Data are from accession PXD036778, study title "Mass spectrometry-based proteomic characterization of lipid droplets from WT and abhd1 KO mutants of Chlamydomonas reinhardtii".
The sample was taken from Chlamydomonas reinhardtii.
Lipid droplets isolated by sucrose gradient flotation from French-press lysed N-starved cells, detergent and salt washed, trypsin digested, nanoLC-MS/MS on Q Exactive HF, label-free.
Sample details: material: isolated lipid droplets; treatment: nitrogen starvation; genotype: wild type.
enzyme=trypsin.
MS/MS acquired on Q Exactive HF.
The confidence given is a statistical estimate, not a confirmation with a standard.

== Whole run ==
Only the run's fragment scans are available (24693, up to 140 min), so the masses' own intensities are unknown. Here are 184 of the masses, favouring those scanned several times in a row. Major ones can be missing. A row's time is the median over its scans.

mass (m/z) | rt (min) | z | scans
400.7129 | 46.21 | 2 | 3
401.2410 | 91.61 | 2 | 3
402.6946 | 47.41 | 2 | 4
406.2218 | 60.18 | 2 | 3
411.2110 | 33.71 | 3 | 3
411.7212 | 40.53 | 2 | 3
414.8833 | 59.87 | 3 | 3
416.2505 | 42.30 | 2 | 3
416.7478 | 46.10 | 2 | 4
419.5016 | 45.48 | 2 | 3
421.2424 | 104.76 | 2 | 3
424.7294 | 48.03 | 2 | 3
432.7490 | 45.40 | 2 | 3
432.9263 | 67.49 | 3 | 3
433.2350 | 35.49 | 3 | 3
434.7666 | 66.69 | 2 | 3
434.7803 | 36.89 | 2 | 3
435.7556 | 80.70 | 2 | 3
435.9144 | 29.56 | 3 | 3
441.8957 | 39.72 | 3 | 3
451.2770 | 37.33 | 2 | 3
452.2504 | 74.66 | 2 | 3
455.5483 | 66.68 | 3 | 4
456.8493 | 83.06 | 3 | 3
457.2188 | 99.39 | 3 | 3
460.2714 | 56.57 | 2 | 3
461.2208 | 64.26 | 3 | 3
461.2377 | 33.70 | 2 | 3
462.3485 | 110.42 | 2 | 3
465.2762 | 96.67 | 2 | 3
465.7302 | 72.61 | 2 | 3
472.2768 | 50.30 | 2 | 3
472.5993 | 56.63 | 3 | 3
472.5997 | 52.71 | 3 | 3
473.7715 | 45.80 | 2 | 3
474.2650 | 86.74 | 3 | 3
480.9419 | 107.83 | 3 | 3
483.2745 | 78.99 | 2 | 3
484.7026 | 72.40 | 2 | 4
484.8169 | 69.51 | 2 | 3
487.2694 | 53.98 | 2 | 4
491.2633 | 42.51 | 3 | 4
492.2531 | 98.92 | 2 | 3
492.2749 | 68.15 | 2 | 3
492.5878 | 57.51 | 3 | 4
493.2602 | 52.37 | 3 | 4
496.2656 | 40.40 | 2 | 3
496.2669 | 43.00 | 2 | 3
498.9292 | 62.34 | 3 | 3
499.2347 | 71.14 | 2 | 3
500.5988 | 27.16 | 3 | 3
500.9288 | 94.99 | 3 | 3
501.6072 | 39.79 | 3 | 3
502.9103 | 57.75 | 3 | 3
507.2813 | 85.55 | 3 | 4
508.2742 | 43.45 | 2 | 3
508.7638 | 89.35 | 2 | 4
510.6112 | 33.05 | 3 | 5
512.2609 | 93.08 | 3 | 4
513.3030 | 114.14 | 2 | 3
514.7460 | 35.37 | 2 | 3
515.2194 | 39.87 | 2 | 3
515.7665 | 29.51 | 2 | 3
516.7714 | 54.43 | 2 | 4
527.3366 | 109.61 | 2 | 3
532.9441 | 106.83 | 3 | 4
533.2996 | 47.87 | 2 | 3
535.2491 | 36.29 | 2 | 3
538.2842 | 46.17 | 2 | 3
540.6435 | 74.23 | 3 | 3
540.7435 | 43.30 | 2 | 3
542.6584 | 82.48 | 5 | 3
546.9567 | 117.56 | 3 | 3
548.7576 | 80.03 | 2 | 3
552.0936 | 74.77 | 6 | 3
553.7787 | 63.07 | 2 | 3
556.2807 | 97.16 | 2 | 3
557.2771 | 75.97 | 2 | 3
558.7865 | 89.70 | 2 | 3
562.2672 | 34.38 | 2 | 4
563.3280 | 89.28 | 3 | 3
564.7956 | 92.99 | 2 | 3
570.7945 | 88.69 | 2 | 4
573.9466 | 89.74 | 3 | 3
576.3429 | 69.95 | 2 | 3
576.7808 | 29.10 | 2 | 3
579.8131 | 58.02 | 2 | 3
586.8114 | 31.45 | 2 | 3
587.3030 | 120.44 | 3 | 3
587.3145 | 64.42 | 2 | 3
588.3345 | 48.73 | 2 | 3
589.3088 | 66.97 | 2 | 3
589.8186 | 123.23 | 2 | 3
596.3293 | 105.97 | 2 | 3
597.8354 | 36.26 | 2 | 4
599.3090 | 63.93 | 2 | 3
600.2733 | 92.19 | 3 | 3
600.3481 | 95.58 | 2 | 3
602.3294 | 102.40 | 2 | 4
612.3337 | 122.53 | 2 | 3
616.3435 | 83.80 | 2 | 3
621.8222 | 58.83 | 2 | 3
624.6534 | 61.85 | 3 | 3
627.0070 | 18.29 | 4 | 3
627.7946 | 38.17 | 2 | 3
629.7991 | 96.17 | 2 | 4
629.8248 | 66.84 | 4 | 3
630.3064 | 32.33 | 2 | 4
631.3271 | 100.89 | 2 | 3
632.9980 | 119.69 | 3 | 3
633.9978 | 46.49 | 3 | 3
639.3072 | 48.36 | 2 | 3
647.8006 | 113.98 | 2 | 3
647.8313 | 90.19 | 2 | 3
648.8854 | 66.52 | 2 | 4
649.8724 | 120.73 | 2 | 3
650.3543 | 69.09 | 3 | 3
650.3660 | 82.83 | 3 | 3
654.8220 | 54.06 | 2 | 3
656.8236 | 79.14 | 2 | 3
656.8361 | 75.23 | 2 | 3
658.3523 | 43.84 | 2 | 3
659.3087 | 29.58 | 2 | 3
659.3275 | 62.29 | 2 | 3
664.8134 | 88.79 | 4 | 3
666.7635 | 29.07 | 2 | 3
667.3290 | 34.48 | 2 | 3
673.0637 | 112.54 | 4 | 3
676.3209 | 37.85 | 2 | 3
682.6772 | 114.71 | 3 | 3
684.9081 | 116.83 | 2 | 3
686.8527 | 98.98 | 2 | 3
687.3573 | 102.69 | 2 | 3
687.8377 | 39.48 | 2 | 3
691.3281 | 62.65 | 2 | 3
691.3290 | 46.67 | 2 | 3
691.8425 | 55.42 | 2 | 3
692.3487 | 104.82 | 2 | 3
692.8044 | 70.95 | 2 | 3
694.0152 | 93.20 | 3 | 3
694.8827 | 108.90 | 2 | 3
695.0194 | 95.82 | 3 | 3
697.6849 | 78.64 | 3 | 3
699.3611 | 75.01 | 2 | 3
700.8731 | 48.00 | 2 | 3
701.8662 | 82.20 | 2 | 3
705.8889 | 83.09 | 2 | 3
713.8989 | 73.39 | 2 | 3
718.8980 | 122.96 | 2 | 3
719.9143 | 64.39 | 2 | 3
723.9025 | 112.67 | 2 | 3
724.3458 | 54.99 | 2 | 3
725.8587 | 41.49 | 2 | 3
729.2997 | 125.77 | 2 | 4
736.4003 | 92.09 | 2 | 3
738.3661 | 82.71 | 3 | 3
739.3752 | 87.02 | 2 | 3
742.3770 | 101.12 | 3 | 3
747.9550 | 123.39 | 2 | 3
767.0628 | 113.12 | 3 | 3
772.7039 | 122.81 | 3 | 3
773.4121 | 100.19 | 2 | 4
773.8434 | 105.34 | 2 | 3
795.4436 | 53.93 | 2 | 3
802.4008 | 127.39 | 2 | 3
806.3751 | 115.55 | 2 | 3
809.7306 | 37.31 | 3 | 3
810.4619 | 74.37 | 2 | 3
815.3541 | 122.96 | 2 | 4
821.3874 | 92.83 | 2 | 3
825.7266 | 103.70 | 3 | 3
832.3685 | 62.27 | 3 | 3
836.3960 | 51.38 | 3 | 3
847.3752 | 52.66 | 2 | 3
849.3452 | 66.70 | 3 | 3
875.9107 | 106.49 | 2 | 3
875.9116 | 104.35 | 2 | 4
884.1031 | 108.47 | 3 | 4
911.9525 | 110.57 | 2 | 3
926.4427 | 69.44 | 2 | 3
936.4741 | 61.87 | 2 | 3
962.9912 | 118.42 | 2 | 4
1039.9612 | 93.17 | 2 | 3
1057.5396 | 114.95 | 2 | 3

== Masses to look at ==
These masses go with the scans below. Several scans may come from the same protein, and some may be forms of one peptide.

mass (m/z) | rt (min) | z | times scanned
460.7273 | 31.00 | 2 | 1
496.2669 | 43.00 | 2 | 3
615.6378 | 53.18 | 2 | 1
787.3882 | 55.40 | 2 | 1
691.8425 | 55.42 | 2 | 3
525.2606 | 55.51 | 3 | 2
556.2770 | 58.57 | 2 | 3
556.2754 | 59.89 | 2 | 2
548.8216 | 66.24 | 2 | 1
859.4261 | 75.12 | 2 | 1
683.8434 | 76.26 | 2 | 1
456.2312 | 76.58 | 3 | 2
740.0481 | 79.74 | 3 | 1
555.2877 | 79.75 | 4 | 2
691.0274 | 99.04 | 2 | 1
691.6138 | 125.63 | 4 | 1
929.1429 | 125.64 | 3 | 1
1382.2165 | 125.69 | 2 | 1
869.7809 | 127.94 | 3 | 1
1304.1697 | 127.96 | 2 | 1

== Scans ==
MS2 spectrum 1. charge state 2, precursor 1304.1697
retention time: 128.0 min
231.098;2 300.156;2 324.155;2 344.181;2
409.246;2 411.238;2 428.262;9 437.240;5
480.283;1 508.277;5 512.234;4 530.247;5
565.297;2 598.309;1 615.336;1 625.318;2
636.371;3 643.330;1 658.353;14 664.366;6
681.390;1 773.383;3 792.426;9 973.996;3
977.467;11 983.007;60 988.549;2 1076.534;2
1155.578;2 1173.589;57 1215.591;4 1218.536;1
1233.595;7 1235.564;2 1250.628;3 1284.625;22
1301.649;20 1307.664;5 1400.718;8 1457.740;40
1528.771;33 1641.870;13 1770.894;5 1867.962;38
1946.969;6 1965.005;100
Peptide call: TELADLPPELAGVQPVGFDTEPGVR (0.99)
From: AB hydrolase-1 domain-containing protein (CHLRE_12g540550v5, A0A2K3D6X9)
Fragment annotation:
231.098;2 [b2] 300.156;2 [LAD internal] 324.155;2 [PPE internal] 344.181;2 [b3]
409.246;2 [?] 411.238;2 [y4-NH3] 428.262;9 [y4] 437.240;5 [LPPE internal]
480.283;1 [?] 508.277;5 [PPELA internal] 512.234;4 [b5-H2O] 530.247;5 [b5]
565.297;2 [PPELAG internal] 598.309;1 [?] 615.336;1 [a6] 625.318;2 [b6-H2O]
636.371;3 [?] 643.330;1 [b6] 658.353;14 [y6] 664.366;6 [?]
681.390;1 [?] 773.383;3 [y7] 792.426;9 [?] 973.996;3 [y19-H2O^2]
977.467;11 [y9] 983.007;60 [y19^2] 988.549;2 [?] 1076.534;2 [y10]
1155.578;2 [y11-H2O] 1173.589;57 [y11] 1215.591;4 [?] 1218.536;1 [?]
1233.595;7 [?] 1235.564;2 [?] 1250.628;3 [?] 1284.625;22 [y12-NH3]
1301.649;20 [y12] 1307.664;5 [?] 1400.718;8 [y13] 1457.740;40 [y14]
1528.771;33 [y15] 1641.870;13 [y16] 1770.894;5 [y17] 1867.962;38 [y18]
1946.969;6 [?] 1965.005;100 [y19]

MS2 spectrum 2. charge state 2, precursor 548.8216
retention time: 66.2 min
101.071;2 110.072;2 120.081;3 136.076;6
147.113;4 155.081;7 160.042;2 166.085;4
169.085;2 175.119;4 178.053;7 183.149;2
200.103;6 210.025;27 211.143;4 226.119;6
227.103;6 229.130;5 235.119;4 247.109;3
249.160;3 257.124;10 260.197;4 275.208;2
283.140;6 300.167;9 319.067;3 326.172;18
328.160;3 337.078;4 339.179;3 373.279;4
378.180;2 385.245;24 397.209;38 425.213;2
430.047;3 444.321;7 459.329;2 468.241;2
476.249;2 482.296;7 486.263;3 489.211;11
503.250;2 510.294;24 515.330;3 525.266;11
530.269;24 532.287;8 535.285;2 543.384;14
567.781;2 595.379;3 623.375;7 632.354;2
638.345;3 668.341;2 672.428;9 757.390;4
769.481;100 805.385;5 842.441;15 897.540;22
Peptide call: GAAGAPEVAILK (0.99)
From: AB hydrolase-1 domain-containing protein (CHLRE_12g540550v5, A0A2K3D6X9)
Fragment annotation:
101.071;2 [a2] 110.072;2 [?] 120.081;3 [?] 136.076;6 [?]
147.113;4 [y1] 155.081;7 [?] 160.042;2 [?] 166.085;4 [?]
169.085;2 [?] 175.119;4 [?] 178.053;7 [?] 183.149;2 [?]
200.103;6 [b3] 210.025;27 [?] 211.143;4 [?] 226.119;6 [GAP internal]
227.103;6 [?] 229.130;5 [a4] 235.119;4 [?] 247.109;3 [?]
249.160;3 [?] 257.124;10 [b4] 260.197;4 [y2] 275.208;2 [?]
283.140;6 [?] 300.167;9 [a5] 319.067;3 [?] 326.172;18 [PEV internal]
328.160;3 [b5] 337.078;4 [?] 339.179;3 [?] 373.279;4 [y3]
378.180;2 [?] 385.245;24 [y7^2] 397.209;38 [APEV internal] 425.213;2 [b6]
430.047;3 [?] 444.321;7 [y4] 459.329;2 [?] 468.241;2 [?]
476.249;2 [?] 482.296;7 [?] 486.263;3 [?] 489.211;11 [?]
503.250;2 [?] 510.294;24 [PEVAI internal] 515.330;3 [?] 525.266;11 [?]
530.269;24 [?] 532.287;8 [?] 535.285;2 [?] 543.384;14 [y5]
567.781;2 [?] 595.379;3 [?] 623.375;7 [PEVAIL internal] 632.354;2 [?]
638.345;3 [?] 668.341;2 [?] 672.428;9 [y6] 757.390;4 [?]
769.481;100 [y7] 805.385;5 [?] 842.441;15 [?] 897.540;22 [y9]

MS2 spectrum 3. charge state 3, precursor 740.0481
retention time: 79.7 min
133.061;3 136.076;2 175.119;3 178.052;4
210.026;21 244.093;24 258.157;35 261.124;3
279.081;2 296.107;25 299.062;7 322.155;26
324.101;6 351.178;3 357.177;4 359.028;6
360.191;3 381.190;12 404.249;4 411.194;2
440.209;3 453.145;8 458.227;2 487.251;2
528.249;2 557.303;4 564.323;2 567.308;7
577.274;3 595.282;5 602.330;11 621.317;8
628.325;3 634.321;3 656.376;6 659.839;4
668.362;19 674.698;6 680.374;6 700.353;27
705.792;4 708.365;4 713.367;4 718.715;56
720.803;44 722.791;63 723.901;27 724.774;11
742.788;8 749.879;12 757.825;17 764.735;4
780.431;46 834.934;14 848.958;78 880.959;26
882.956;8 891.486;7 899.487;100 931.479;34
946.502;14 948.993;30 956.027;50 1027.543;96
Peptide call: DQLTHLKDRYEVVALDM[+15.9949]R (0.99)
From: AB hydrolase-1 domain-containing protein (CHLRE_12g540550v5, A0A2K3D6X9)
Fragment annotation:
133.061;3 [?] 136.076;2 [immonium Y] 175.119;3 [y1] 178.052;4 [?]
210.026;21 [?] 244.093;24 [b2] 258.157;35 [y2-CH4SO] 261.124;3 [?]
279.081;2 [?] 296.107;25 [?] 299.062;7 [?] 322.155;26 [y2]
324.101;6 [?] 351.178;3 [?] 357.177;4 [b3] 359.028;6 [?]
360.191;3 [?] 381.190;12 [?] 404.249;4 [?] 411.194;2 [?]
440.209;3 [b4-H2O] 453.145;8 [?] 458.227;2 [b4] 487.251;2 [?]
528.249;2 [?] 557.303;4 [y5-CH4SO] 564.323;2 [?] 567.308;7 [?]
577.274;3 [b5-H2O] 595.282;5 [b5] 602.330;11 [y10-CH4SO^2] 621.317;8 [?]
628.325;3 [?] 634.321;3 [y10^2] 656.376;6 [y6-CH4SO] 659.839;4 [?]
668.362;19 [?] 674.698;6 [?] 680.374;6 [a6] 700.353;27 [b11^2]
705.792;4 [?] 708.365;4 [b6] 713.367;4 [?] 718.715;56 [p-CH4SO^3]
720.803;44 [?] 722.791;63 [?] 723.901;27 [?] 724.774;11 [?]
742.788;8 [?] 749.879;12 [b12^2] 757.825;17 [?] 764.735;4 [?]
780.431;46 [?] 834.934;14 [b14^2] 848.958;78 [y14-CH4SO^2] 880.959;26 [y14^2]
882.956;8 [b15-NH3^2] 891.486;7 [b15^2] 899.487;100 [y15-CH4SO^2] 931.479;34 [y15^2]
946.502;14 [?] 948.993;30 [b16^2] 956.027;50 [?] 1027.543;96 [?]
Apparently also in the isolation window: C[+57.0215]YEPYVTYGLSK/2 at m/z 740.34, with b2 (324.101); y4 (404.249); b3 (453.145); y6 (668.362); y9 (1027.543)

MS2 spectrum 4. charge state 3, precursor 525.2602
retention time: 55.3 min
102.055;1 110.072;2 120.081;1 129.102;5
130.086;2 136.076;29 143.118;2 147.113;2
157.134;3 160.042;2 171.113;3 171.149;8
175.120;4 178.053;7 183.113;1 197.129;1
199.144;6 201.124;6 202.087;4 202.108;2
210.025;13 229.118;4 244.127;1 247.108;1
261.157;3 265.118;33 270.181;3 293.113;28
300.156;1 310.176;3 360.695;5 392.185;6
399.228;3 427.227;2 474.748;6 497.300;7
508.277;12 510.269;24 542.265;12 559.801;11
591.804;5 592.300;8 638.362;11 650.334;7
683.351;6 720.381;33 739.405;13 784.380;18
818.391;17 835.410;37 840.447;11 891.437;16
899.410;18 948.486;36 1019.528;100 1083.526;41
Peptide call: YEVVALDM[+15.9949]RGYNK (0.99)
From: AB hydrolase-1 domain-containing protein (CHLRE_12g540550v5, A0A2K3D6X9)
Fragment annotation:
102.055;1 [immonium E] 110.072;2 [?] 120.081;1 [?] 129.102;5 [y1-H2O]
130.086;2 [y1-NH3] 136.076;29 [immonium Y] 143.118;2 [?] 147.113;2 [y1]
157.134;3 [?] 160.042;2 [?] 171.113;3 [?] 171.149;8 [?]
175.120;4 [?] 178.053;7 [?] 183.113;1 [?] 197.129;1 [?]
199.144;6 [?] 201.124;6 [?] 202.087;4 [?] 202.108;2 [?]
210.025;13 [?] 229.118;4 [?] 244.127;1 [y2-NH3] 247.108;1 [?]
261.157;3 [y2] 265.118;33 [a2] 270.181;3 [VVA internal] 293.113;28 [b2]
300.156;1 [ALD internal] 310.176;3 [?] 360.695;5 [?] 392.185;6 [b3]
399.228;3 [EVVA internal] 427.227;2 [?] 474.748;6 [?] 497.300;7 [?]
508.277;12 [?] 510.269;24 [y9-CH4SO^2] 542.265;12 [y9^2] 559.801;11 [y10-CH4SO^2]
591.804;5 [y10^2] 592.300;8 [?] 638.362;11 [?] 650.334;7 [?]
683.351;6 [?] 720.381;33 [y6-CH4SO] 739.405;13 [?] 784.380;18 [y6]
818.391;17 [?] 835.410;37 [y7-CH4SO] 840.447;11 [?] 891.437;16 [?]
899.410;18 [y7] 948.486;36 [?] 1019.528;100 [y9-CH4SO] 1083.526;41 [y9]

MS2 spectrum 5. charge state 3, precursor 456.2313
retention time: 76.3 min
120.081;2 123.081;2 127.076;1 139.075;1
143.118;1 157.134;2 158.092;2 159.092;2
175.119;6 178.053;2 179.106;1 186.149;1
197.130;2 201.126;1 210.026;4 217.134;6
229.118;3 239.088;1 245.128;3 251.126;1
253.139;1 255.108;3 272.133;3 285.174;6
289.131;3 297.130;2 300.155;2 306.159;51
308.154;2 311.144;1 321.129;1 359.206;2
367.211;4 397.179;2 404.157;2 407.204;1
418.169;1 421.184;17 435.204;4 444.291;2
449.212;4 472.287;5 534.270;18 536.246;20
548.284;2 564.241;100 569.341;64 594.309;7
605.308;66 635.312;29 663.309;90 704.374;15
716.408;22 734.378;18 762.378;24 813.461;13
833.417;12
Peptide call: DRYEVVALDMR (0.99)
From: AB hydrolase-1 domain-containing protein (CHLRE_12g540550v5, A0A2K3D6X9)
Fragment annotation:
120.081;2 [?] 123.081;2 [?] 127.076;1 [?] 139.075;1 [?]
143.118;1 [?] 157.134;2 [?] 158.092;2 [y1-NH3] 159.092;2 [?]
175.119;6 [y1] 178.053;2 [?] 179.106;1 [?] 186.149;1 [?]
197.130;2 [?] 201.126;1 [?] 210.026;4 [?] 217.134;6 [?]
229.118;3 [EV internal] 239.088;1 [?] 245.128;3 [?] 251.126;1 [?]
253.139;1 [?] 255.108;3 [b2-NH3] 272.133;3 [b2] 285.174;6 [?]
289.131;3 [y2-NH3] 297.130;2 [?] 300.155;2 [ALD internal] 306.159;51 [y2]
308.154;2 [?] 311.144;1 [?] 321.129;1 [?] 359.206;2 [?]
367.211;4 [?] 397.179;2 [?] 404.157;2 [y3-NH3] 407.204;1 [a3]
418.169;1 [b3-NH3] 421.184;17 [y3] 435.204;4 [b3] 444.291;2 [?]
449.212;4 [RYE internal] 472.287;5 [?] 534.270;18 [y4] 536.246;20 [a4]
548.284;2 [y9^2] 564.241;100 [b4] 569.341;64 [?] 594.309;7 [?]
605.308;66 [y5] 635.312;29 [a5] 663.309;90 [b5] 704.374;15 [y6]
716.408;22 [?] 734.378;18 [a6] 762.378;24 [b6] 813.461;13 [?]
833.417;12 [b7]
Apparently also in the isolation window: VPFPLSPR/2 at m/z 456.77, with b2 (197.130); y3 (359.206); y4 (472.287); y5 (569.341); y6 (716.408); y7 (813.461)

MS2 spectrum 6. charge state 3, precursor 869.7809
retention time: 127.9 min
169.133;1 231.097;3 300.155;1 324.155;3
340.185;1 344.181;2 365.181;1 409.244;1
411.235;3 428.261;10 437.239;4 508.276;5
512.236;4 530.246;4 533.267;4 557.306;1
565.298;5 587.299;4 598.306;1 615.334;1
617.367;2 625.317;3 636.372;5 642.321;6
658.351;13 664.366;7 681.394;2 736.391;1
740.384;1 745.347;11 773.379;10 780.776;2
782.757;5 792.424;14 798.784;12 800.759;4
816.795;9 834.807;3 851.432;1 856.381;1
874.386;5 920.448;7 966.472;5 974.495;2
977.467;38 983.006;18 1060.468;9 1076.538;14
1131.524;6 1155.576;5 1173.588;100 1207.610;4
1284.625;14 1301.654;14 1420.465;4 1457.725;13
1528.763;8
The same neutral mass as scan 1, in a different charge state and at about the same time. Shared peaks include that scan's y7, y9, y10, y11, y12, y14, y15 and y19^2.
Peptide call: TELADLPPELAGVQPVGFDTEPGVR (0.99)
From: AB hydrolase-1 domain-containing protein (CHLRE_12g540550v5, A0A2K3D6X9)
Fragment annotation:
169.133;1 [?] 231.097;3 [b2] 300.155;1 [LAD internal] 324.155;3 [PPE internal]
340.185;1 [PEL internal] 344.181;2 [b3] 365.181;1 [?] 409.244;1 [?]
411.235;3 [y4-NH3] 428.261;10 [y4] 437.239;4 [LPPE internal] 508.276;5 [PPELA internal]
512.236;4 [b5-H2O] 530.246;4 [b5] 533.267;4 [?] 557.306;1 [y5]
565.298;5 [PPELAG internal] 587.299;4 [y11^2] 598.306;1 [?] 615.334;1 [?]
617.367;2 [?] 625.317;3 [b6-H2O] 636.372;5 [?] 642.321;6 [y12-H2O^2]
658.351;13 [y6] 664.366;7 [?] 681.394;2 [?] 736.391;1 [?]
740.384;1 [b7] 745.347;11 [?] 773.379;10 [y7] 780.776;2 [?]
782.757;5 [?] 792.424;14 [?] 798.784;12 [?] 800.759;4 [?]
816.795;9 [?] 834.807;3 [?] 851.432;1 [?] 856.381;1 [?]
874.386;5 [?] 920.448;7 [y8] 966.472;5 [b9] 974.495;2 [y19-NH3^2]
977.467;38 [y9] 983.006;18 [y19^2] 1060.468;9 [?] 1076.538;14 [y10]
1131.524;6 [?] 1155.576;5 [y11-H2O] 1173.588;100 [y11] 1207.610;4 [b12]
1284.625;14 [y12-NH3] 1301.654;14 [y12] 1420.465;4 [?] 1457.725;13 [y14]
1528.763;8 [y15]

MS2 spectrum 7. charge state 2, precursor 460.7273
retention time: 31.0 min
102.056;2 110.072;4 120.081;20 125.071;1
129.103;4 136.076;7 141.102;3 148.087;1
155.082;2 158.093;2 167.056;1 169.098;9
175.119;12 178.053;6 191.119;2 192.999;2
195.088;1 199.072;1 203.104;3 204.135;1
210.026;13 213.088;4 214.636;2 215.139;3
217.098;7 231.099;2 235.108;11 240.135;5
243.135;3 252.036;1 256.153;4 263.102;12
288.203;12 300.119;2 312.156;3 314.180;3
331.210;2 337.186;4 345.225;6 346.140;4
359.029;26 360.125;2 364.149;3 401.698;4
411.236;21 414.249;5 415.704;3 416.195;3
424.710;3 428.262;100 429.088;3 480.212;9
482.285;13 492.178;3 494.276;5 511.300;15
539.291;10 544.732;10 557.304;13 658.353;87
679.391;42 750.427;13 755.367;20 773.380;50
Relative to scan 6, the neutral mass is about 1686.88 Da lighter. The peaks in common include that scan's y4, y5, y6 and y7.
Peptide call: FDTEPGVR (0.99)
From: AB hydrolase-1 domain-containing protein (CHLRE_12g540550v5, A0A2K3D6X9)
Fragment annotation:
102.056;2 [immonium E] 110.072;4 [?] 120.081;20 [immonium F] 125.071;1 [?]
129.103;4 [?] 136.076;7 [?] 141.102;3 [?] 148.087;1 [?]
155.082;2 [PG internal] 158.093;2 [y1-NH3] 167.056;1 [?] 169.098;9 [?]
175.119;12 [y1] 178.053;6 [?] 191.119;2 [?] 192.999;2 [?]
195.088;1 [?] 199.072;1 [?] 203.104;3 [TE-CO internal] 204.135;1 [?]
210.026;13 [?] 213.088;4 [TE-H2O internal] 214.636;2 [y4^2] 215.139;3 [?]
217.098;7 [?] 231.099;2 [TE internal] 235.108;11 [a2] 240.135;5 [?]
243.135;3 [?] 252.036;1 [?] 256.153;4 [?] 263.102;12 [b2]
288.203;12 [?] 300.119;2 [?] 312.156;3 [?] 314.180;3 [y3-NH3]
331.210;2 [y3] 337.186;4 [?] 345.225;6 [?] 346.140;4 [b3-H2O]
359.029;26 [?] 360.125;2 [?] 364.149;3 [b3] 401.698;4 [?]
411.236;21 [y4-NH3] 414.249;5 [?] 415.704;3 [?] 416.195;3 [?]
424.710;3 [?] 428.262;100 [y4] 429.088;3 [?] 480.212;9 [?]
482.285;13 [?] 492.178;3 [?] 494.276;5 [?] 511.300;15 [?]
539.291;10 [y5-H2O] 544.732;10 [?] 557.304;13 [y5] 658.353;87 [y6]
679.391;42 [?] 750.427;13 [?] 755.367;20 [y7-H2O] 773.380;50 [y7]

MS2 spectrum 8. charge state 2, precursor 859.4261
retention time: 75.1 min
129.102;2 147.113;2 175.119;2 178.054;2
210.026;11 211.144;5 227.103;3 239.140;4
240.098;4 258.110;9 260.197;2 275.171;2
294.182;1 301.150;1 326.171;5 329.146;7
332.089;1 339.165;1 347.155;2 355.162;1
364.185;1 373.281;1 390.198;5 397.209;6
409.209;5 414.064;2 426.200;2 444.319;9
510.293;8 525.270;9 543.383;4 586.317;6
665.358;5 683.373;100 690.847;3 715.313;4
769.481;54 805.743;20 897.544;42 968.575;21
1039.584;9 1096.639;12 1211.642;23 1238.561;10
Relative to scan 2, this peptide measures about 621.21 Da heavier. Recurring here: that scan's y1, y2, y3, y4, y5, y7 and y9.
Peptide call: SSTAC[+57.0215]N[+0.9840]GAAGAPEVAILK (0.90)
From: AB hydrolase-1 domain-containing protein (CHLRE_12g540550v5, A0A2K3D6X9)
Fragment annotation:
129.102;2 [y1-H2O] 147.113;2 [y1] 175.119;2 [?] 178.054;2 [?]
210.026;11 [?] 211.144;5 [?] 227.103;3 [PE internal] 239.140;4 [?]
240.098;4 [?] 258.110;9 [b3-H2O] 260.197;2 [y2] 275.171;2 [?]
294.182;1 [?] 301.150;1 [?] 326.171;5 [PEV internal] 329.146;7 [b4-H2O]
332.089;1 [?] 339.165;1 [?] 347.155;2 [b4] 355.162;1 [GAPE internal]
364.185;1 [?] 373.281;1 [y3] 390.198;5 [?] 397.209;6 [APEV internal]
409.209;5 [?] 414.064;2 [?] 426.200;2 [?] 444.319;9 [y4]
510.293;8 [PEVAI internal] 525.270;9 [?] 543.383;4 [y5] 586.317;6 [?]
665.358;5 [?] 683.373;100 [?] 690.847;3 [?] 715.313;4 [?]
769.481;54 [y7] 805.743;20 [?] 897.544;42 [y9] 968.575;21 [y10]
1039.584;9 [?] 1096.639;12 [y12] 1211.642;23 [?] 1238.561;10 [?]

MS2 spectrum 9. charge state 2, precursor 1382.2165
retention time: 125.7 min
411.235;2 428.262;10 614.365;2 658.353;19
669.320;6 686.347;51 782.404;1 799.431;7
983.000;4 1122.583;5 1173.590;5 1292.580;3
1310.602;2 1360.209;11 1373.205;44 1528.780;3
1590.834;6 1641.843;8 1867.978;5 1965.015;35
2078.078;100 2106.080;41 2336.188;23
Against scan 1, the neutral mass is about 156.09 Da heavier. Shared peaks include scan 1's y4, y6, y11, y15, y16, y18, y19 and y19^2. Shifted by that mass: scan 1's b5 to 686.347 (b6 here), b6 to 799.431 (b7 here).
Peptide call: RTELADLPPELAGVQPVGFDTEPGVR (0.90)
From: AB hydrolase-1 domain-containing protein (CHLRE_12g540550v5, A0A2K3D6X9)
Fragment annotation:
411.235;2 [y4-NH3] 428.262;10 [y4] 614.365;2 [?] 658.353;19 [y6]
669.320;6 [b6-NH3] 686.347;51 [b6] 782.404;1 [b7-NH3] 799.431;7 [b7]
983.000;4 [y19^2] 1122.583;5 [b10] 1173.590;5 [y11] 1292.580;3 [?]
1310.602;2 [?] 1360.209;11 [?] 1373.205;44 [p-H2O^2] 1528.780;3 [y15]
1590.834;6 [b15] 1641.843;8 [y16] 1867.978;5 [y18] 1965.015;35 [y19]
2078.078;100 [y20] 2106.080;41 [b20] 2336.188;23 [b22]

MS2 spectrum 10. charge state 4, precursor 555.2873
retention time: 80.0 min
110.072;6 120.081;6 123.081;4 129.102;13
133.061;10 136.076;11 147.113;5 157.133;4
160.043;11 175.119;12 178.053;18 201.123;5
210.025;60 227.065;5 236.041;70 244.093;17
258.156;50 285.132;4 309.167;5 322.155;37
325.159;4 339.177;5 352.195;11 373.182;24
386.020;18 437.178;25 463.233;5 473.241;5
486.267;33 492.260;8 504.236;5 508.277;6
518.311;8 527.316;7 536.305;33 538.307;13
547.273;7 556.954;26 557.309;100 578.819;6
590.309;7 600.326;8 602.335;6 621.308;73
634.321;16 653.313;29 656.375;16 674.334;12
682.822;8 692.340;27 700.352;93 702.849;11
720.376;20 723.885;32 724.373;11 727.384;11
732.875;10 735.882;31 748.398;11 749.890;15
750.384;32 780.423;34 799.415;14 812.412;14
The same neutral mass as scan 3, in a different charge state and at about the same time. Recurring here: that scan's b2, b11^2, b12^2, y1, y2 and y10^2.
Peptide call: DQLTHLKDRYEVVALDM[+15.9949]R (0.99)
From: AB hydrolase-1 domain-containing protein (CHLRE_12g540550v5, A0A2K3D6X9)
Fragment annotation:
110.072;6 [immonium H] 120.081;6 [?] 123.081;4 [?] 129.102;13 [?]
133.061;10 [?] 136.076;11 [immonium Y] 147.113;5 [?] 157.133;4 [?]
160.043;11 [?] 175.119;12 [y1] 178.053;18 [?] 201.123;5 [?]
210.025;60 [?] 227.065;5 [b2-NH3] 236.041;70 [?] 244.093;17 [b2]
258.156;50 [y2-CH4SO] 285.132;4 [?] 309.167;5 [?] 322.155;37 [y2]
325.159;4 [?] 339.177;5 [?] 352.195;11 [?] 373.182;24 [y3-CH4SO]
386.020;18 [?] 437.178;25 [y3] 463.233;5 [?] 473.241;5 [?]
486.267;33 [y4-CH4SO] 492.260;8 [?] 504.236;5 [?] 508.277;6 [?]
518.311;8 [?] 527.316;7 [?] 536.305;33 [?] 538.307;13 [?]
547.273;7 [y9-H2O^2] 556.954;26 [b14^3] 557.309;100 [?] 578.819;6 [?]
590.309;7 [?] 600.326;8 [?] 602.335;6 [?] 621.308;73 [y5]
634.321;16 [y10^2] 653.313;29 [?] 656.375;16 [y6-CH4SO] 674.334;12 [?]
682.822;8 [y11-H2O^2] 692.340;27 [?] 700.352;93 [b11^2] 702.849;11 [?]
720.376;20 [y6] 723.885;32 [?] 724.373;11 [?] 727.384;11 [?]
732.875;10 [?] 735.882;31 [?] 748.398;11 [?] 749.890;15 [b12^2]
750.384;32 [?] 780.423;34 [?] 799.415;14 [b13^2] 812.412;14 [?]

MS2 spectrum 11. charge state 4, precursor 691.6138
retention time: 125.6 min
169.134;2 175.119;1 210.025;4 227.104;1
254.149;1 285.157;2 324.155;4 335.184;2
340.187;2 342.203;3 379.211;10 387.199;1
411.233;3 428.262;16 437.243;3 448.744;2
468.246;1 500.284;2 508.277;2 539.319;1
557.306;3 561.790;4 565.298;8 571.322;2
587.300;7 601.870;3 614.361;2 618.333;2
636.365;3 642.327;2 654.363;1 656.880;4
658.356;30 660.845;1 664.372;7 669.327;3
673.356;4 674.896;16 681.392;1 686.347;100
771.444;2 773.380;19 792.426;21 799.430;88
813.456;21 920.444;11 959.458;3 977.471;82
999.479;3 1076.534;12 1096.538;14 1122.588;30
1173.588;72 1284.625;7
The same neutral mass as scan 9, at another charge and at about the same time. Shared peaks include scan 9's b6, b7, b10, y4, y6 and y11.
Peptide call: RTELADLPPELAGVQPVGFDTEPGVR (0.99)
From: AB hydrolase-1 domain-containing protein (CHLRE_12g540550v5, A0A2K3D6X9)
Fragment annotation:
169.134;2 [?] 175.119;1 [y1] 210.025;4 [?] 227.104;1 [PE internal]
254.149;1 [PVG internal] 285.157;2 [GVQ internal] 324.155;4 [PPE internal] 335.184;2 [?]
340.187;2 [PEL internal] 342.203;3 [?] 379.211;10 [?] 387.199;1 [b3]
411.233;3 [y4-NH3] 428.262;16 [y4] 437.243;3 [LPPE internal] 448.744;2 [b8^2]
468.246;1 [PELAG internal] 500.284;2 [b4] 508.277;2 [PPELA internal] 539.319;1 [?]
557.306;3 [y5] 561.790;4 [b10^2] 565.298;8 [PPELAG internal] 571.322;2 [b5]
587.300;7 [y11^2] 601.870;3 [?] 614.361;2 [?] 618.333;2 [b11^2]
636.365;3 [?] 642.327;2 [y12-H2O^2] 654.363;1 [?] 656.880;4 [?]
658.356;30 [y6] 660.845;1 [?] 664.372;7 [?] 669.327;3 [b6-NH3]
673.356;4 [b13-H2O^2] 674.896;16 [?] 681.392;1 [?] 686.347;100 [b6]
771.444;2 [?] 773.380;19 [y7] 792.426;21 [?] 799.430;88 [b7]
813.456;21 [?] 920.444;11 [y8] 959.458;3 [y9-H2O] 977.471;82 [y9]
999.479;3 [?] 1076.534;12 [y10] 1096.538;14 [?] 1122.588;30 [b10]
1173.588;72 [y11] 1284.625;7 [y12-NH3]

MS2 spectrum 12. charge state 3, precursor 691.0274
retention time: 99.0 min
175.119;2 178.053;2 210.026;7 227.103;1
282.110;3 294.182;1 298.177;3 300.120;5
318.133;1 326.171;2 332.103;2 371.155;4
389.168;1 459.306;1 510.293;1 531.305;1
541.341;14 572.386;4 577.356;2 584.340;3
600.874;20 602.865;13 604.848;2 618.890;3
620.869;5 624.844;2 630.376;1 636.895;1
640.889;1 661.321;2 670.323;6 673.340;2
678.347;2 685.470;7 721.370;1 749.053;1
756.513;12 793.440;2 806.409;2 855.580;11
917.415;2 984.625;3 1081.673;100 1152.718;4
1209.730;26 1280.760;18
Peptide call: [+42.0106]-SSTAC[+57.0215]NGAAGAPEVAILKGVR (0.99)
From: AB hydrolase-1 domain-containing protein (CHLRE_12g540550v5, A0A2K3D6X9)
Fragment annotation:
175.119;2 [y1] 178.053;2 [?] 210.026;7 [?] 227.103;1 [PE internal]
282.110;3 [?] 294.182;1 [?] 298.177;3 [?] 300.120;5 [b3-H2O]
318.133;1 [b3] 326.171;2 [PEV internal] 332.103;2 [C[+57.0215]NG internal] 371.155;4 [b4-H2O]
389.168;1 [b4] 459.306;1 [y4] 510.293;1 [PEVAI internal] 531.305;1 [?]
541.341;14 [y10^2] 572.386;4 [y5] 577.356;2 [?] 584.340;3 [?]
600.874;20 [?] 602.865;13 [?] 604.848;2 [?] 618.890;3 [?]
620.869;5 [?] 624.844;2 [?] 630.376;1 [?] 636.895;1 [?]
640.889;1 [y13^2] 661.321;2 [?] 670.323;6 [?] 673.340;2 [?]
678.347;2 [?] 685.470;7 [y6] 721.370;1 [?] 749.053;1 [?]
756.513;12 [y7] 793.440;2 [?] 806.409;2 [?] 855.580;11 [y8]
917.415;2 [?] 984.625;3 [y9] 1081.673;100 [y10] 1152.718;4 [y11]
1209.730;26 [y12] 1280.760;18 [y13]

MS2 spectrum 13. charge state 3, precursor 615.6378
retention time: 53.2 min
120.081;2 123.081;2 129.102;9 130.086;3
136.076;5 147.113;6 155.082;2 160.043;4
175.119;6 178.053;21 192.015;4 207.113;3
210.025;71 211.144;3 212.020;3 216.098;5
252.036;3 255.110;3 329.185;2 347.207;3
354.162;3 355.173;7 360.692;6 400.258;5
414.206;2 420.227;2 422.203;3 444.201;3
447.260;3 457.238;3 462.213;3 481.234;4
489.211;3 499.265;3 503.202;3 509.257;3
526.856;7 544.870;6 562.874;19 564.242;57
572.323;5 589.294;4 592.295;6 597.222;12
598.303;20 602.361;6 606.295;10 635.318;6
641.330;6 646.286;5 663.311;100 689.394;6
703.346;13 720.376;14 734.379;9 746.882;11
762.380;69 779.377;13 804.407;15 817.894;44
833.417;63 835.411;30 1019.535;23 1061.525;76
Against scan 4, the neutral mass is about 271.13 Da heavier. Recurring here: that scan's y1. Shifted by that mass: that scan's b2 to 564.242 (b4 here), b3 to 663.311 (b5 here).
Peptide call: DRYEVVALDM[+15.9949]RGYNK (0.99)
From: AB hydrolase-1 domain-containing protein (CHLRE_12g540550v5, A0A2K3D6X9)
Fragment annotation:
120.081;2 [?] 123.081;2 [?] 129.102;9 [y1-H2O] 130.086;3 [y1-NH3]
136.076;5 [immonium Y] 147.113;6 [y1] 155.082;2 [?] 160.043;4 [?]
175.119;6 [?] 178.053;21 [?] 192.015;4 [?] 207.113;3 [?]
210.025;71 [?] 211.144;3 [?] 212.020;3 [?] 216.098;5 [?]
252.036;3 [?] 255.110;3 [b2-NH3] 329.185;2 [?] 347.207;3 [?]
354.162;3 [?] 355.173;7 [?] 360.692;6 [?] 400.258;5 [?]
414.206;2 [?] 420.227;2 [?] 422.203;3 [?] 444.201;3 [?]
447.260;3 [?] 457.238;3 [?] 462.213;3 [?] 481.234;4 [?]
489.211;3 [?] 499.265;3 [?] 503.202;3 [?] 509.257;3 [?]
526.856;7 [?] 544.870;6 [?] 562.874;19 [?] 564.242;57 [b4]
572.323;5 [?] 589.294;4 [?] 592.295;6 [?] 597.222;12 [?]
598.303;20 [?] 602.361;6 [?] 606.295;10 [?] 635.318;6 [a5]
641.330;6 [y11^2] 646.286;5 [b5-NH3] 663.311;100 [b5] 689.394;6 [?]
703.346;13 [?] 720.376;14 [y6-CH4SO] 734.379;9 [a6] 746.882;11 [?]
762.380;69 [b6] 779.377;13 [?] 804.407;15 [?] 817.894;44 [?]
833.417;63 [b7] 835.411;30 [y7-CH4SO] 1019.535;23 [?] 1061.525;76 [b9]

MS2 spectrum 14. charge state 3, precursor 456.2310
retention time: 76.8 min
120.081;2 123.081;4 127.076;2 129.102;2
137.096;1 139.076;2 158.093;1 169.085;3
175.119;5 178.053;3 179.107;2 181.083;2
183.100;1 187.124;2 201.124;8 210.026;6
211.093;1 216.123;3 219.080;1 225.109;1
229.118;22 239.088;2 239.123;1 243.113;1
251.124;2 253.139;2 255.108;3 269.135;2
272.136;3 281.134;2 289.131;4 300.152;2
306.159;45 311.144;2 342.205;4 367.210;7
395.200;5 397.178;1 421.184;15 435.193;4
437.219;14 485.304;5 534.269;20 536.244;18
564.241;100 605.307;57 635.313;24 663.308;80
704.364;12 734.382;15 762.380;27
The same precursor as scan 5. The peaks in common include scan 5's b5, b6, y1, y2, y3, y4, y5 and y6.
Peptide call: DRYEVVALDMR (0.99)
From: AB hydrolase-1 domain-containing protein (CHLRE_12g540550v5, A0A2K3D6X9)
Fragment annotation:
120.081;2 [?] 123.081;4 [?] 127.076;2 [?] 129.102;2 [?]
137.096;1 [?] 139.076;2 [?] 158.093;1 [y1-NH3] 169.085;3 [?]
175.119;5 [y1] 178.053;3 [?] 179.107;2 [?] 181.083;2 [?]
183.100;1 [?] 187.124;2 [?] 201.124;8 [EV-CO internal] 210.026;6 [?]
211.093;1 [y3^2] 216.123;3 [?] 219.080;1 [?] 225.109;1 [?]
229.118;22 [EV internal] 239.088;2 [?] 239.123;1 [?] 243.113;1 [?]
251.124;2 [?] 253.139;2 [?] 255.108;3 [b2-NH3] 269.135;2 [?]
272.136;3 [b2] 281.134;2 [?] 289.131;4 [y2-NH3] 300.152;2 [?]
306.159;45 [y2] 311.144;2 [?] 342.205;4 [?] 367.210;7 [?]
395.200;5 [?] 397.178;1 [?] 421.184;15 [y3] 435.193;4 [b3]
437.219;14 [?] 485.304;5 [?] 534.269;20 [y4] 536.244;18 [a4]
564.241;100 [b4] 605.307;57 [y5] 635.313;24 [a5] 663.308;80 [b5]
704.364;12 [y6] 734.382;15 [a6] 762.380;27 [b6]

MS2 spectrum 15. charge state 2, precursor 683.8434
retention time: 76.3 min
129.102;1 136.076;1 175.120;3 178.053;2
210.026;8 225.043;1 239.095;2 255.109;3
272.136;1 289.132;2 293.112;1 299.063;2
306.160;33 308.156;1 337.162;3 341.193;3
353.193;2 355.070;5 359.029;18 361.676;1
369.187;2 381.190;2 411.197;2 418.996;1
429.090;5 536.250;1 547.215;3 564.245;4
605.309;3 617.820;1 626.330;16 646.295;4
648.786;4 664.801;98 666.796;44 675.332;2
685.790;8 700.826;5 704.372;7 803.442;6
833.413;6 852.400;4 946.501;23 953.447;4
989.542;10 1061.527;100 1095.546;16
Same neutral mass as scan 5, in a different charge state and at about the same time. The peaks in common include that scan's b2, b4, b7, y1, y2, y5 and y6.
Peptide call: DRYEVVALDMR (0.99)
From: AB hydrolase-1 domain-containing protein (CHLRE_12g540550v5, A0A2K3D6X9)
Fragment annotation:
129.102;1 [?] 136.076;1 [immonium Y] 175.120;3 [y1] 178.053;2 [?]
210.026;8 [?] 225.043;1 [?] 239.095;2 [?] 255.109;3 [b2-NH3]
272.136;1 [b2] 289.132;2 [y2-NH3] 293.112;1 [YE internal] 299.063;2 [?]
306.160;33 [y2] 308.156;1 [?] 337.162;3 [?] 341.193;3 [?]
353.193;2 [?] 355.070;5 [?] 359.029;18 [?] 361.676;1 [?]
369.187;2 [?] 381.190;2 [?] 411.197;2 [?] 418.996;1 [?]
429.090;5 [?] 536.250;1 [a4] 547.215;3 [b4-NH3] 564.245;4 [b4]
605.309;3 [y5] 617.820;1 [y10-NH3^2] 626.330;16 [y10^2] 646.295;4 [?]
648.786;4 [?] 664.801;98 [?] 666.796;44 [?] 675.332;2 [p-NH3^2]
685.790;8 [?] 700.826;5 [?] 704.372;7 [y6] 803.442;6 [y7]
833.413;6 [b7] 852.400;4 [?] 946.501;23 [b8] 953.447;4 [?]
989.542;10 [?] 1061.527;100 [b9] 1095.546;16 [y9]

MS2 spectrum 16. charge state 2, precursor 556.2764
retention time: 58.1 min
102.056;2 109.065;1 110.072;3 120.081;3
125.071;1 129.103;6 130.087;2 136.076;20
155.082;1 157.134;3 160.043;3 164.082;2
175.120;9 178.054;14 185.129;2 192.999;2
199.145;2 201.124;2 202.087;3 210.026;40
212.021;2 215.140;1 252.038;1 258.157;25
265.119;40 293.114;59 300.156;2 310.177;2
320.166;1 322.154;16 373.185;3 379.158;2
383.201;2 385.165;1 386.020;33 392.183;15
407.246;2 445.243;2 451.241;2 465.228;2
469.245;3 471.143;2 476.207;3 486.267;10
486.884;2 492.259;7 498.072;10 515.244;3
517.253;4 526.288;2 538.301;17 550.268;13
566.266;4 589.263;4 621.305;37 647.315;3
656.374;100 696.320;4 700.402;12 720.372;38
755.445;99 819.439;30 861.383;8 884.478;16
Relative to scan 4, this peptide measures about 462.22 Da lighter. Recurring here: that scan's b2 and b3. Shifted by that mass: that scan's y6 to 322.154 (y2 here), y9 to 621.305 (y5 here).
Peptide call: YEVVALDM[+15.9949]R (0.99)
From: AB hydrolase-1 domain-containing protein (CHLRE_12g540550v5, A0A2K3D6X9)
Fragment annotation:
102.056;2 [immonium E] 109.065;1 [?] 110.072;3 [?] 120.081;3 [?]
125.071;1 [?] 129.103;6 [?] 130.087;2 [?] 136.076;20 [immonium Y]
155.082;1 [?] 157.134;3 [?] 160.043;3 [?] 164.082;2 [?]
175.120;9 [y1] 178.054;14 [?] 185.129;2 [?] 192.999;2 [?]
199.145;2 [?] 201.124;2 [?] 202.087;3 [?] 210.026;40 [?]
212.021;2 [?] 215.140;1 [?] 252.038;1 [?] 258.157;25 [y2-CH4SO]
265.119;40 [a2] 293.114;59 [b2] 300.156;2 [ALD internal] 310.177;2 [?]
320.166;1 [?] 322.154;16 [y2] 373.185;3 [y3-CH4SO] 379.158;2 [?]
383.201;2 [?] 385.165;1 [?] 386.020;33 [?] 392.183;15 [b3]
407.246;2 [?] 445.243;2 [?] 451.241;2 [?] 465.228;2 [?]
469.245;3 [?] 471.143;2 [?] 476.207;3 [?] 486.267;10 [y4-CH4SO]
486.884;2 [?] 492.259;7 [?] 498.072;10 [?] 515.244;3 [?]
517.253;4 [?] 526.288;2 [?] 538.301;17 [?] 550.268;13 [y4]
566.266;4 [?] 589.263;4 [?] 621.305;37 [y5] 647.315;3 [?]
656.374;100 [y6-CH4SO] 696.320;4 [?] 700.402;12 [?] 720.372;38 [y6]
755.445;99 [y7-CH4SO] 819.439;30 [y7] 861.383;8 [?] 884.478;16 [?]

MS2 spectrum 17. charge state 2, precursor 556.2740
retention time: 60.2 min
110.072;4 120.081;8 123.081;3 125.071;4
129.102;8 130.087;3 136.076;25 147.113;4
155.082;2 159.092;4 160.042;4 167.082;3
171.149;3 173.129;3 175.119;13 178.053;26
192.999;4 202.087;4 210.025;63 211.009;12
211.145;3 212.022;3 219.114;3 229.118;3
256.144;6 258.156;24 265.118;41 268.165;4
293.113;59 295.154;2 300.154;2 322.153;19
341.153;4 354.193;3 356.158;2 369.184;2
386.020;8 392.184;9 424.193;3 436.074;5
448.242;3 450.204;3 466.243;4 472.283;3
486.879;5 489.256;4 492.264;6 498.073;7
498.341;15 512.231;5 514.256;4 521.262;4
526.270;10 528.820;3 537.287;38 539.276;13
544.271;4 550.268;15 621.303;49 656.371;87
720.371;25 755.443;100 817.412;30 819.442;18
The same precursor as scan 16, but 2 min later. Shared peaks include scan 16's b2, b3, y1, y2, y4, y5, y6 and y7.
Peptide call: YEVVALDM[+15.9949]R (0.99)
From: AB hydrolase-1 domain-containing protein (CHLRE_12g540550v5, A0A2K3D6X9)
Fragment annotation:
110.072;4 [?] 120.081;8 [?] 123.081;3 [?] 125.071;4 [?]
129.102;8 [?] 130.087;3 [?] 136.076;25 [immonium Y] 147.113;4 [?]
155.082;2 [?] 159.092;4 [?] 160.042;4 [?] 167.082;3 [?]
171.149;3 [?] 173.129;3 [?] 175.119;13 [y1] 178.053;26 [?]
192.999;4 [?] 202.087;4 [?] 210.025;63 [?] 211.009;12 [?]
211.145;3 [?] 212.022;3 [?] 219.114;3 [?] 229.118;3 [?]
256.144;6 [?] 258.156;24 [y2-CH4SO] 265.118;41 [a2] 268.165;4 [?]
293.113;59 [b2] 295.154;2 [?] 300.154;2 [ALD internal] 322.153;19 [y2]
341.153;4 [?] 354.193;3 [?] 356.158;2 [?] 369.184;2 [?]
386.020;8 [?] 392.184;9 [b3] 424.193;3 [?] 436.074;5 [?]
448.242;3 [?] 450.204;3 [?] 466.243;4 [?] 472.283;3 [?]
486.879;5 [?] 489.256;4 [?] 492.264;6 [?] 498.073;7 [?]
498.341;15 [?] 512.231;5 [?] 514.256;4 [?] 521.262;4 [?]
526.270;10 [?] 528.820;3 [?] 537.287;38 [?] 539.276;13 [?]
544.271;4 [b5-H2O] 550.268;15 [y4] 621.303;49 [y5] 656.371;87 [y6-CH4SO]
720.371;25 [y6] 755.443;100 [y7-CH4SO] 817.412;30 [?] 819.442;18 [y7]

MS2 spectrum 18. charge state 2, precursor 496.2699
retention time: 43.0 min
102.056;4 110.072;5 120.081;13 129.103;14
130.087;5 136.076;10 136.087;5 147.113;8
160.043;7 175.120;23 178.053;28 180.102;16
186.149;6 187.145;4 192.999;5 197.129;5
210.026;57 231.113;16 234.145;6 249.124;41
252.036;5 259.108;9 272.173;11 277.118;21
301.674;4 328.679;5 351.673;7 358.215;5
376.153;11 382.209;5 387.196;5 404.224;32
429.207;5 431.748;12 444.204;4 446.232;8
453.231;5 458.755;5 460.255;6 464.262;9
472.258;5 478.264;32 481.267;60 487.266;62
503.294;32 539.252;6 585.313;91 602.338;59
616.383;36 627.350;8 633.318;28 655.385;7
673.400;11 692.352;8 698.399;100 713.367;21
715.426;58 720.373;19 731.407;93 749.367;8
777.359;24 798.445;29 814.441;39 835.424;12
Peptide call: [+42.0106]-SFLSSRPR (0.85)
From: AB hydrolase-1 domain-containing protein (CHLRE_12g540550v5, A0A2K3D6X9)
Fragment annotation:
102.056;4 [a1] 110.072;5 [?] 120.081;13 [immonium F] 129.103;14 [?]
130.087;5 [?] 136.076;10 [?] 136.087;5 [?] 147.113;8 [?]
160.043;7 [?] 175.120;23 [y1] 178.053;28 [?] 180.102;16 [?]
186.149;6 [?] 187.145;4 [?] 192.999;5 [?] 197.129;5 [?]
210.026;57 [?] 231.113;16 [?] 234.145;6 [?] 249.124;41 [a2]
252.036;5 [?] 259.108;9 [b2-H2O] 272.173;11 [y2] 277.118;21 [b2]
301.674;4 [y5^2] 328.679;5 [?] 351.673;7 [?] 358.215;5 [y6^2]
376.153;11 [?] 382.209;5 [?] 387.196;5 [?] 404.224;32 [?]
429.207;5 [?] 431.748;12 [y7^2] 444.204;4 [?] 446.232;8 [?]
453.231;5 [?] 458.755;5 [?] 460.255;6 [?] 464.262;9 [?]
472.258;5 [?] 478.264;32 [?] 481.267;60 [?] 487.266;62 [p-H2O^2]
503.294;32 [?] 539.252;6 [?] 585.313;91 [y5-NH3] 602.338;59 [y5]
616.383;36 [?] 627.350;8 [?] 633.318;28 [?] 655.385;7 [?]
673.400;11 [?] 692.352;8 [?] 698.399;100 [y6-NH3] 713.367;21 [?]
715.426;58 [y6] 720.373;19 [b6] 731.407;93 [?] 749.367;8 [?]
777.359;24 [?] 798.445;29 [?] 814.441;39 [?] 835.424;12 [?]

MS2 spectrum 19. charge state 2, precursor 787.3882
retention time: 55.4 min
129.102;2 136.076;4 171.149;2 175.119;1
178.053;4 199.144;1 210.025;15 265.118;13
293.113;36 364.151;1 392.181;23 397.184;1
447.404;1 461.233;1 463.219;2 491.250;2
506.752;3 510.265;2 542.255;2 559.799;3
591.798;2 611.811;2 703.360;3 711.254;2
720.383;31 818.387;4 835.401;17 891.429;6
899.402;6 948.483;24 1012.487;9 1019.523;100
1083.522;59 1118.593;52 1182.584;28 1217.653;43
The same neutral mass as scan 4, at another charge and at about the same time. The peaks in common include scan 4's b2, b3, y7, y9 and y10^2.
Peptide call: YEVVALDM[+15.9949]RGYNK (0.90)
From: AB hydrolase-1 domain-containing protein (CHLRE_12g540550v5, A0A2K3D6X9)
Fragment annotation:
129.102;2 [y1-H2O] 136.076;4 [immonium Y] 171.149;2 [?] 175.119;1 [?]
178.053;4 [?] 199.144;1 [?] 210.025;15 [?] 265.118;13 [a2]
293.113;36 [b2] 364.151;1 [?] 392.181;23 [b3] 397.184;1 [?]
447.404;1 [?] 461.233;1 [?] 463.219;2 [?] 491.250;2 [b4]
506.752;3 [y8^2] 510.265;2 [?] 542.255;2 [?] 559.799;3 [y10-CH4SO^2]
591.798;2 [y10^2] 611.811;2 [?] 703.360;3 [?] 711.254;2 [?]
720.383;31 [y6-CH4SO] 818.387;4 [?] 835.401;17 [y7-CH4SO] 891.429;6 [?]
899.402;6 [y7] 948.483;24 [y8-CH4SO] 1012.487;9 [y8] 1019.523;100 [y9-CH4SO]
1083.522;59 [y9] 1118.593;52 [y10-CH4SO] 1182.584;28 [y10] 1217.653;43 [?]

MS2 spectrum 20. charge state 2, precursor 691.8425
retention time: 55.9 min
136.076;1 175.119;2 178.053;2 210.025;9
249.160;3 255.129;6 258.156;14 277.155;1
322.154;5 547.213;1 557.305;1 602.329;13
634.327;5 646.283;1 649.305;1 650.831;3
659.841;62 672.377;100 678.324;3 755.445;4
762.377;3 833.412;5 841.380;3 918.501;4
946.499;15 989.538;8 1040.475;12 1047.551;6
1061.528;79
Relative to scan 15, this peptide measures about 16.00 Da heavier. Recurring here: scan 15's b7, b8, b9 and y1. Moved by the same mass, divided by the ion's charge: scan 15's y2 to 322.154, y10^2 to 634.327.
Peptide call: DRYEVVALDM[+15.9949]R (0.99)
From: AB hydrolase-1 domain-containing protein (CHLRE_12g540550v5, A0A2K3D6X9)
Fragment annotation:
136.076;1 [immonium Y] 175.119;2 [y1] 178.053;2 [?] 210.025;9 [?]
249.160;3 [?] 255.129;6 [?] 258.156;14 [y2-CH4SO] 277.155;1 [?]
322.154;5 [y2] 547.213;1 [b4-NH3] 557.305;1 [y5-CH4SO] 602.329;13 [y10-CH4SO^2]
634.327;5 [y10^2] 646.283;1 [b5-NH3] 649.305;1 [?] 650.831;3 [?]
659.841;62 [p-CH4SO^2] 672.377;100 [?] 678.324;3 [?] 755.445;4 [y7-CH4SO]
762.377;3 [b6] 833.412;5 [b7] 841.380;3 [?] 918.501;4 [a8]
946.499;15 [b8] 989.538;8 [?] 1040.475;12 [?] 1047.551;6 [y9-CH4SO]
1061.528;79 [b9]

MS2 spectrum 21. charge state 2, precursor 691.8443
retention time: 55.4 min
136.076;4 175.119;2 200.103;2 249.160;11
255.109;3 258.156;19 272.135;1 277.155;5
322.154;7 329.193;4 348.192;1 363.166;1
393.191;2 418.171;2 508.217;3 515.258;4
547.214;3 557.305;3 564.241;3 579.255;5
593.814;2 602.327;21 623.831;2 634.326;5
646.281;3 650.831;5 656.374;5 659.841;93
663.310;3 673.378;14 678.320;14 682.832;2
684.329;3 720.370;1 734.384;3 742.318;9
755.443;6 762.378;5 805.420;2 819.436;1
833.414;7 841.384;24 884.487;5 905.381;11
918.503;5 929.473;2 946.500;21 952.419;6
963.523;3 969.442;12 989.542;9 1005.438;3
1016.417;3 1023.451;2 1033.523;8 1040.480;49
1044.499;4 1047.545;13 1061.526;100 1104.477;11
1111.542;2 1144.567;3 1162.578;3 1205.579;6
The same precursor as scan 20. Shared peaks include that scan's b6, b7, b8, b9, y1, y2 and y10^2.
Peptide call: DRYEVVALDM[+15.9949]R (0.90)
From: AB hydrolase-1 domain-containing protein (CHLRE_12g540550v5, A0A2K3D6X9)
Fragment annotation:
136.076;4 [immonium Y] 175.119;2 [y1] 200.103;2 [?] 249.160;11 [?]
255.109;3 [b2-NH3] 258.156;19 [y2-CH4SO] 272.135;1 [b2] 277.155;5 [?]
322.154;7 [y2] 329.193;4 [?] 348.192;1 [?] 363.166;1 [?]
393.191;2 [?] 418.171;2 [b3-NH3] 508.217;3 [?] 515.258;4 [?]
547.214;3 [b4-NH3] 557.305;3 [y5-CH4SO] 564.241;3 [b4] 579.255;5 [?]
593.814;2 [?] 602.327;21 [y10-CH4SO^2] 623.831;2 [?] 634.326;5 [y10^2]
646.281;3 [b5-NH3] 650.831;5 [?] 656.374;5 [y6-CH4SO] 659.841;93 [p-CH4SO^2]
663.310;3 [b5] 673.378;14 [?] 678.320;14 [?] 682.832;2 [p-H2O^2]
684.329;3 [?] 720.370;1 [y6] 734.384;3 [a6] 742.318;9 [?]
755.443;6 [y7-CH4SO] 762.378;5 [b6] 805.420;2 [a7] 819.436;1 [y7]
833.414;7 [b7] 841.384;24 [?] 884.487;5 [y8-CH4SO] 905.381;11 [?]
918.503;5 [a8] 929.473;2 [b8-NH3] 946.500;21 [b8] 952.419;6 [?]
963.523;3 [?] 969.442;12 [?] 989.542;9 [?] 1005.438;3 [?]
1016.417;3 [?] 1023.451;2 [?] 1033.523;8 [?] 1040.480;49 [?]
1044.499;4 [b9-NH3] 1047.545;13 [y9-CH4SO] 1061.526;100 [b9] 1104.477;11 [?]
1111.542;2 [y9] 1144.567;3 [b10-CH4SO] 1162.578;3 [?] 1205.579;6 [?]
Apparently also in the isolation window: YIAQYYADM[+15.9949]AR/2 at m/z 690.82, with b2 (277.155); b3 (348.192); y3 (393.191); y4 (508.217); y5 (579.255); y6 (742.318); y7 (905.381); y9 (1104.477)

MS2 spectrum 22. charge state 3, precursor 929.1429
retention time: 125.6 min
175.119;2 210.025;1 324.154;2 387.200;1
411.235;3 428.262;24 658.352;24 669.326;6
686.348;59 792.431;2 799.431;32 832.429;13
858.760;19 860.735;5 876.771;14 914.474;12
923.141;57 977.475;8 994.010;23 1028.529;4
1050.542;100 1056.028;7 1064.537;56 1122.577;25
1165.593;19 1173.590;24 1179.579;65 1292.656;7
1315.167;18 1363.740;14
Peptide call: none found

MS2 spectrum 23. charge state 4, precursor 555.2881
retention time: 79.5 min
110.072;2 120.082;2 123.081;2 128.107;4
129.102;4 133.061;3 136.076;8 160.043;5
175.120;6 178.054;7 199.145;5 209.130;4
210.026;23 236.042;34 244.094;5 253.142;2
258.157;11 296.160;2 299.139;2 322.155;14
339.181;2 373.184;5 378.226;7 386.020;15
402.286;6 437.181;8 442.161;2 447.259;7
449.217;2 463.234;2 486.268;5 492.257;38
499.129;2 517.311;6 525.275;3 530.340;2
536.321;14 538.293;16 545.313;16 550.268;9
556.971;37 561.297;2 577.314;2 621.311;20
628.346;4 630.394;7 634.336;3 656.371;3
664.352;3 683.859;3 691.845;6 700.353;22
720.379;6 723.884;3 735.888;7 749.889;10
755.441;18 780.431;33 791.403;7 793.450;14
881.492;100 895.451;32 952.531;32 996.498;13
The same neutral mass as scan 3, at another charge and at about the same time. Shared peaks include scan 3's b2, b11^2, b12^2, y1, y2 and y10^2.
Peptide call: DQLTHLKDRYEVVALDM[+15.9949]R (0.99)
From: AB hydrolase-1 domain-containing protein (CHLRE_12g540550v5, A0A2K3D6X9)
Fragment annotation:
110.072;2 [immonium H] 120.082;2 [?] 123.081;2 [?] 128.107;4 [?]
129.102;4 [?] 133.061;3 [?] 136.076;8 [immonium Y] 160.043;5 [?]
175.120;6 [y1] 178.054;7 [?] 199.145;5 [?] 209.130;4 [?]
210.026;23 [?] 236.042;34 [?] 244.094;5 [b2] 253.142;2 [?]
258.157;11 [y2-CH4SO] 296.160;2 [?] 299.139;2 [?] 322.155;14 [y2]
339.181;2 [?] 373.184;5 [y3-CH4SO] 378.226;7 [?] 386.020;15 [?]
402.286;6 [?] 437.181;8 [y3] 442.161;2 [?] 447.259;7 [?]
449.217;2 [RYE internal] 463.234;2 [?] 486.268;5 [y4-CH4SO] 492.257;38 [?]
499.129;2 [?] 517.311;6 [?] 525.275;3 [?] 530.340;2 [?]
536.321;14 [?] 538.293;16 [?] 545.313;16 [?] 550.268;9 [y4]
556.971;37 [b14^3] 561.297;2 [?] 577.314;2 [?] 621.311;20 [y5]
628.346;4 [?] 630.394;7 [?] 634.336;3 [y10^2] 656.371;3 [y6-CH4SO]
664.352;3 [?] 683.859;3 [?] 691.845;6 [y11^2] 700.353;22 [b11^2]
720.379;6 [y6] 723.884;3 [?] 735.888;7 [?] 749.889;10 [b12^2]
755.441;18 [y7-CH4SO] 780.431;33 [?] 791.403;7 [?] 793.450;14 [?]
881.492;100 [?] 895.451;32 [?] 952.531;32 [?] 996.498;13 [?]

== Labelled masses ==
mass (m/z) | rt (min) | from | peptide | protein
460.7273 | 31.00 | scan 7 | FDTEPGVR | AB hydrolase-1 domain-containing protein (A0A2K3D6X9)
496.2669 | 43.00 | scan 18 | [+42.0106]-SFLSSRPR | AB hydrolase-1 domain-containing protein (A0A2K3D6X9)
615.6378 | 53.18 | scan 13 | DRYEVVALDM[+15.9949]RGYNK | AB hydrolase-1 domain-containing protein (A0A2K3D6X9)
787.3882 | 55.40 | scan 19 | YEVVALDM[+15.9949]RGYNK | AB hydrolase-1 domain-containing protein (A0A2K3D6X9)
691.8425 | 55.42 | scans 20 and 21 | DRYEVVALDM[+15.9949]R | AB hydrolase-1 domain-containing protein (A0A2K3D6X9)
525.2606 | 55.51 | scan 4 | YEVVALDM[+15.9949]RGYNK | AB hydrolase-1 domain-containing protein (A0A2K3D6X9)
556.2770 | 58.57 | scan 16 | YEVVALDM[+15.9949]R | AB hydrolase-1 domain-containing protein (A0A2K3D6X9)
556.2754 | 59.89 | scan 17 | YEVVALDM[+15.9949]R | AB hydrolase-1 domain-containing protein (A0A2K3D6X9)
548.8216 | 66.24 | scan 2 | GAAGAPEVAILK | AB hydrolase-1 domain-containing protein (A0A2K3D6X9)
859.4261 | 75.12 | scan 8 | SSTAC[+57.0215]N[+0.9840]GAAGAPEVAILK | AB hydrolase-1 domain-containing protein (A0A2K3D6X9)
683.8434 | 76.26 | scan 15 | DRYEVVALDMR | AB hydrolase-1 domain-containing protein (A0A2K3D6X9)
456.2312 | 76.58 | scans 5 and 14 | DRYEVVALDMR | AB hydrolase-1 domain-containing protein (A0A2K3D6X9)
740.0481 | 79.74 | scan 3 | DQLTHLKDRYEVVALDM[+15.9949]R | AB hydrolase-1 domain-containing protein (A0A2K3D6X9)
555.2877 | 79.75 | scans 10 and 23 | DQLTHLKDRYEVVALDM[+15.9949]R | AB hydrolase-1 domain-containing protein (A0A2K3D6X9)
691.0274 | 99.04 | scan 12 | [+42.0106]-SSTAC[+57.0215]NGAAGAPEVAILKGVR | AB hydrolase-1 domain-containing protein (A0A2K3D6X9)
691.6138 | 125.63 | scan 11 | RTELADLPPELAGVQPVGFDTEPGVR | AB hydrolase-1 domain-containing protein (A0A2K3D6X9)
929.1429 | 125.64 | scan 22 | not assigned | -
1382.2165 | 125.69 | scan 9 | RTELADLPPELAGVQPVGFDTEPGVR | AB hydrolase-1 domain-containing protein (A0A2K3D6X9)
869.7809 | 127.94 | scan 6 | TELADLPPELAGVQPVGFDTEPGVR | AB hydrolase-1 domain-containing protein (A0A2K3D6X9)
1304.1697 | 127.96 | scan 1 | TELADLPPELAGVQPVGFDTEPGVR | AB hydrolase-1 domain-containing protein (A0A2K3D6X9)

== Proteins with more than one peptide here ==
- Scans 1, 2, 3, 4, 5, 6, 7, 8, 9, 10, 11, 12, 13, 14, 15, 16, 17, 18, 19, 20, 21 and 23: 12 peptides of AB hydrolase-1 domain-containing protein (CHLRE_12g540550v5, A0A2K3D6X9). These scans cover residues 2-22, 58-91 and 121-142 of its 490 residues.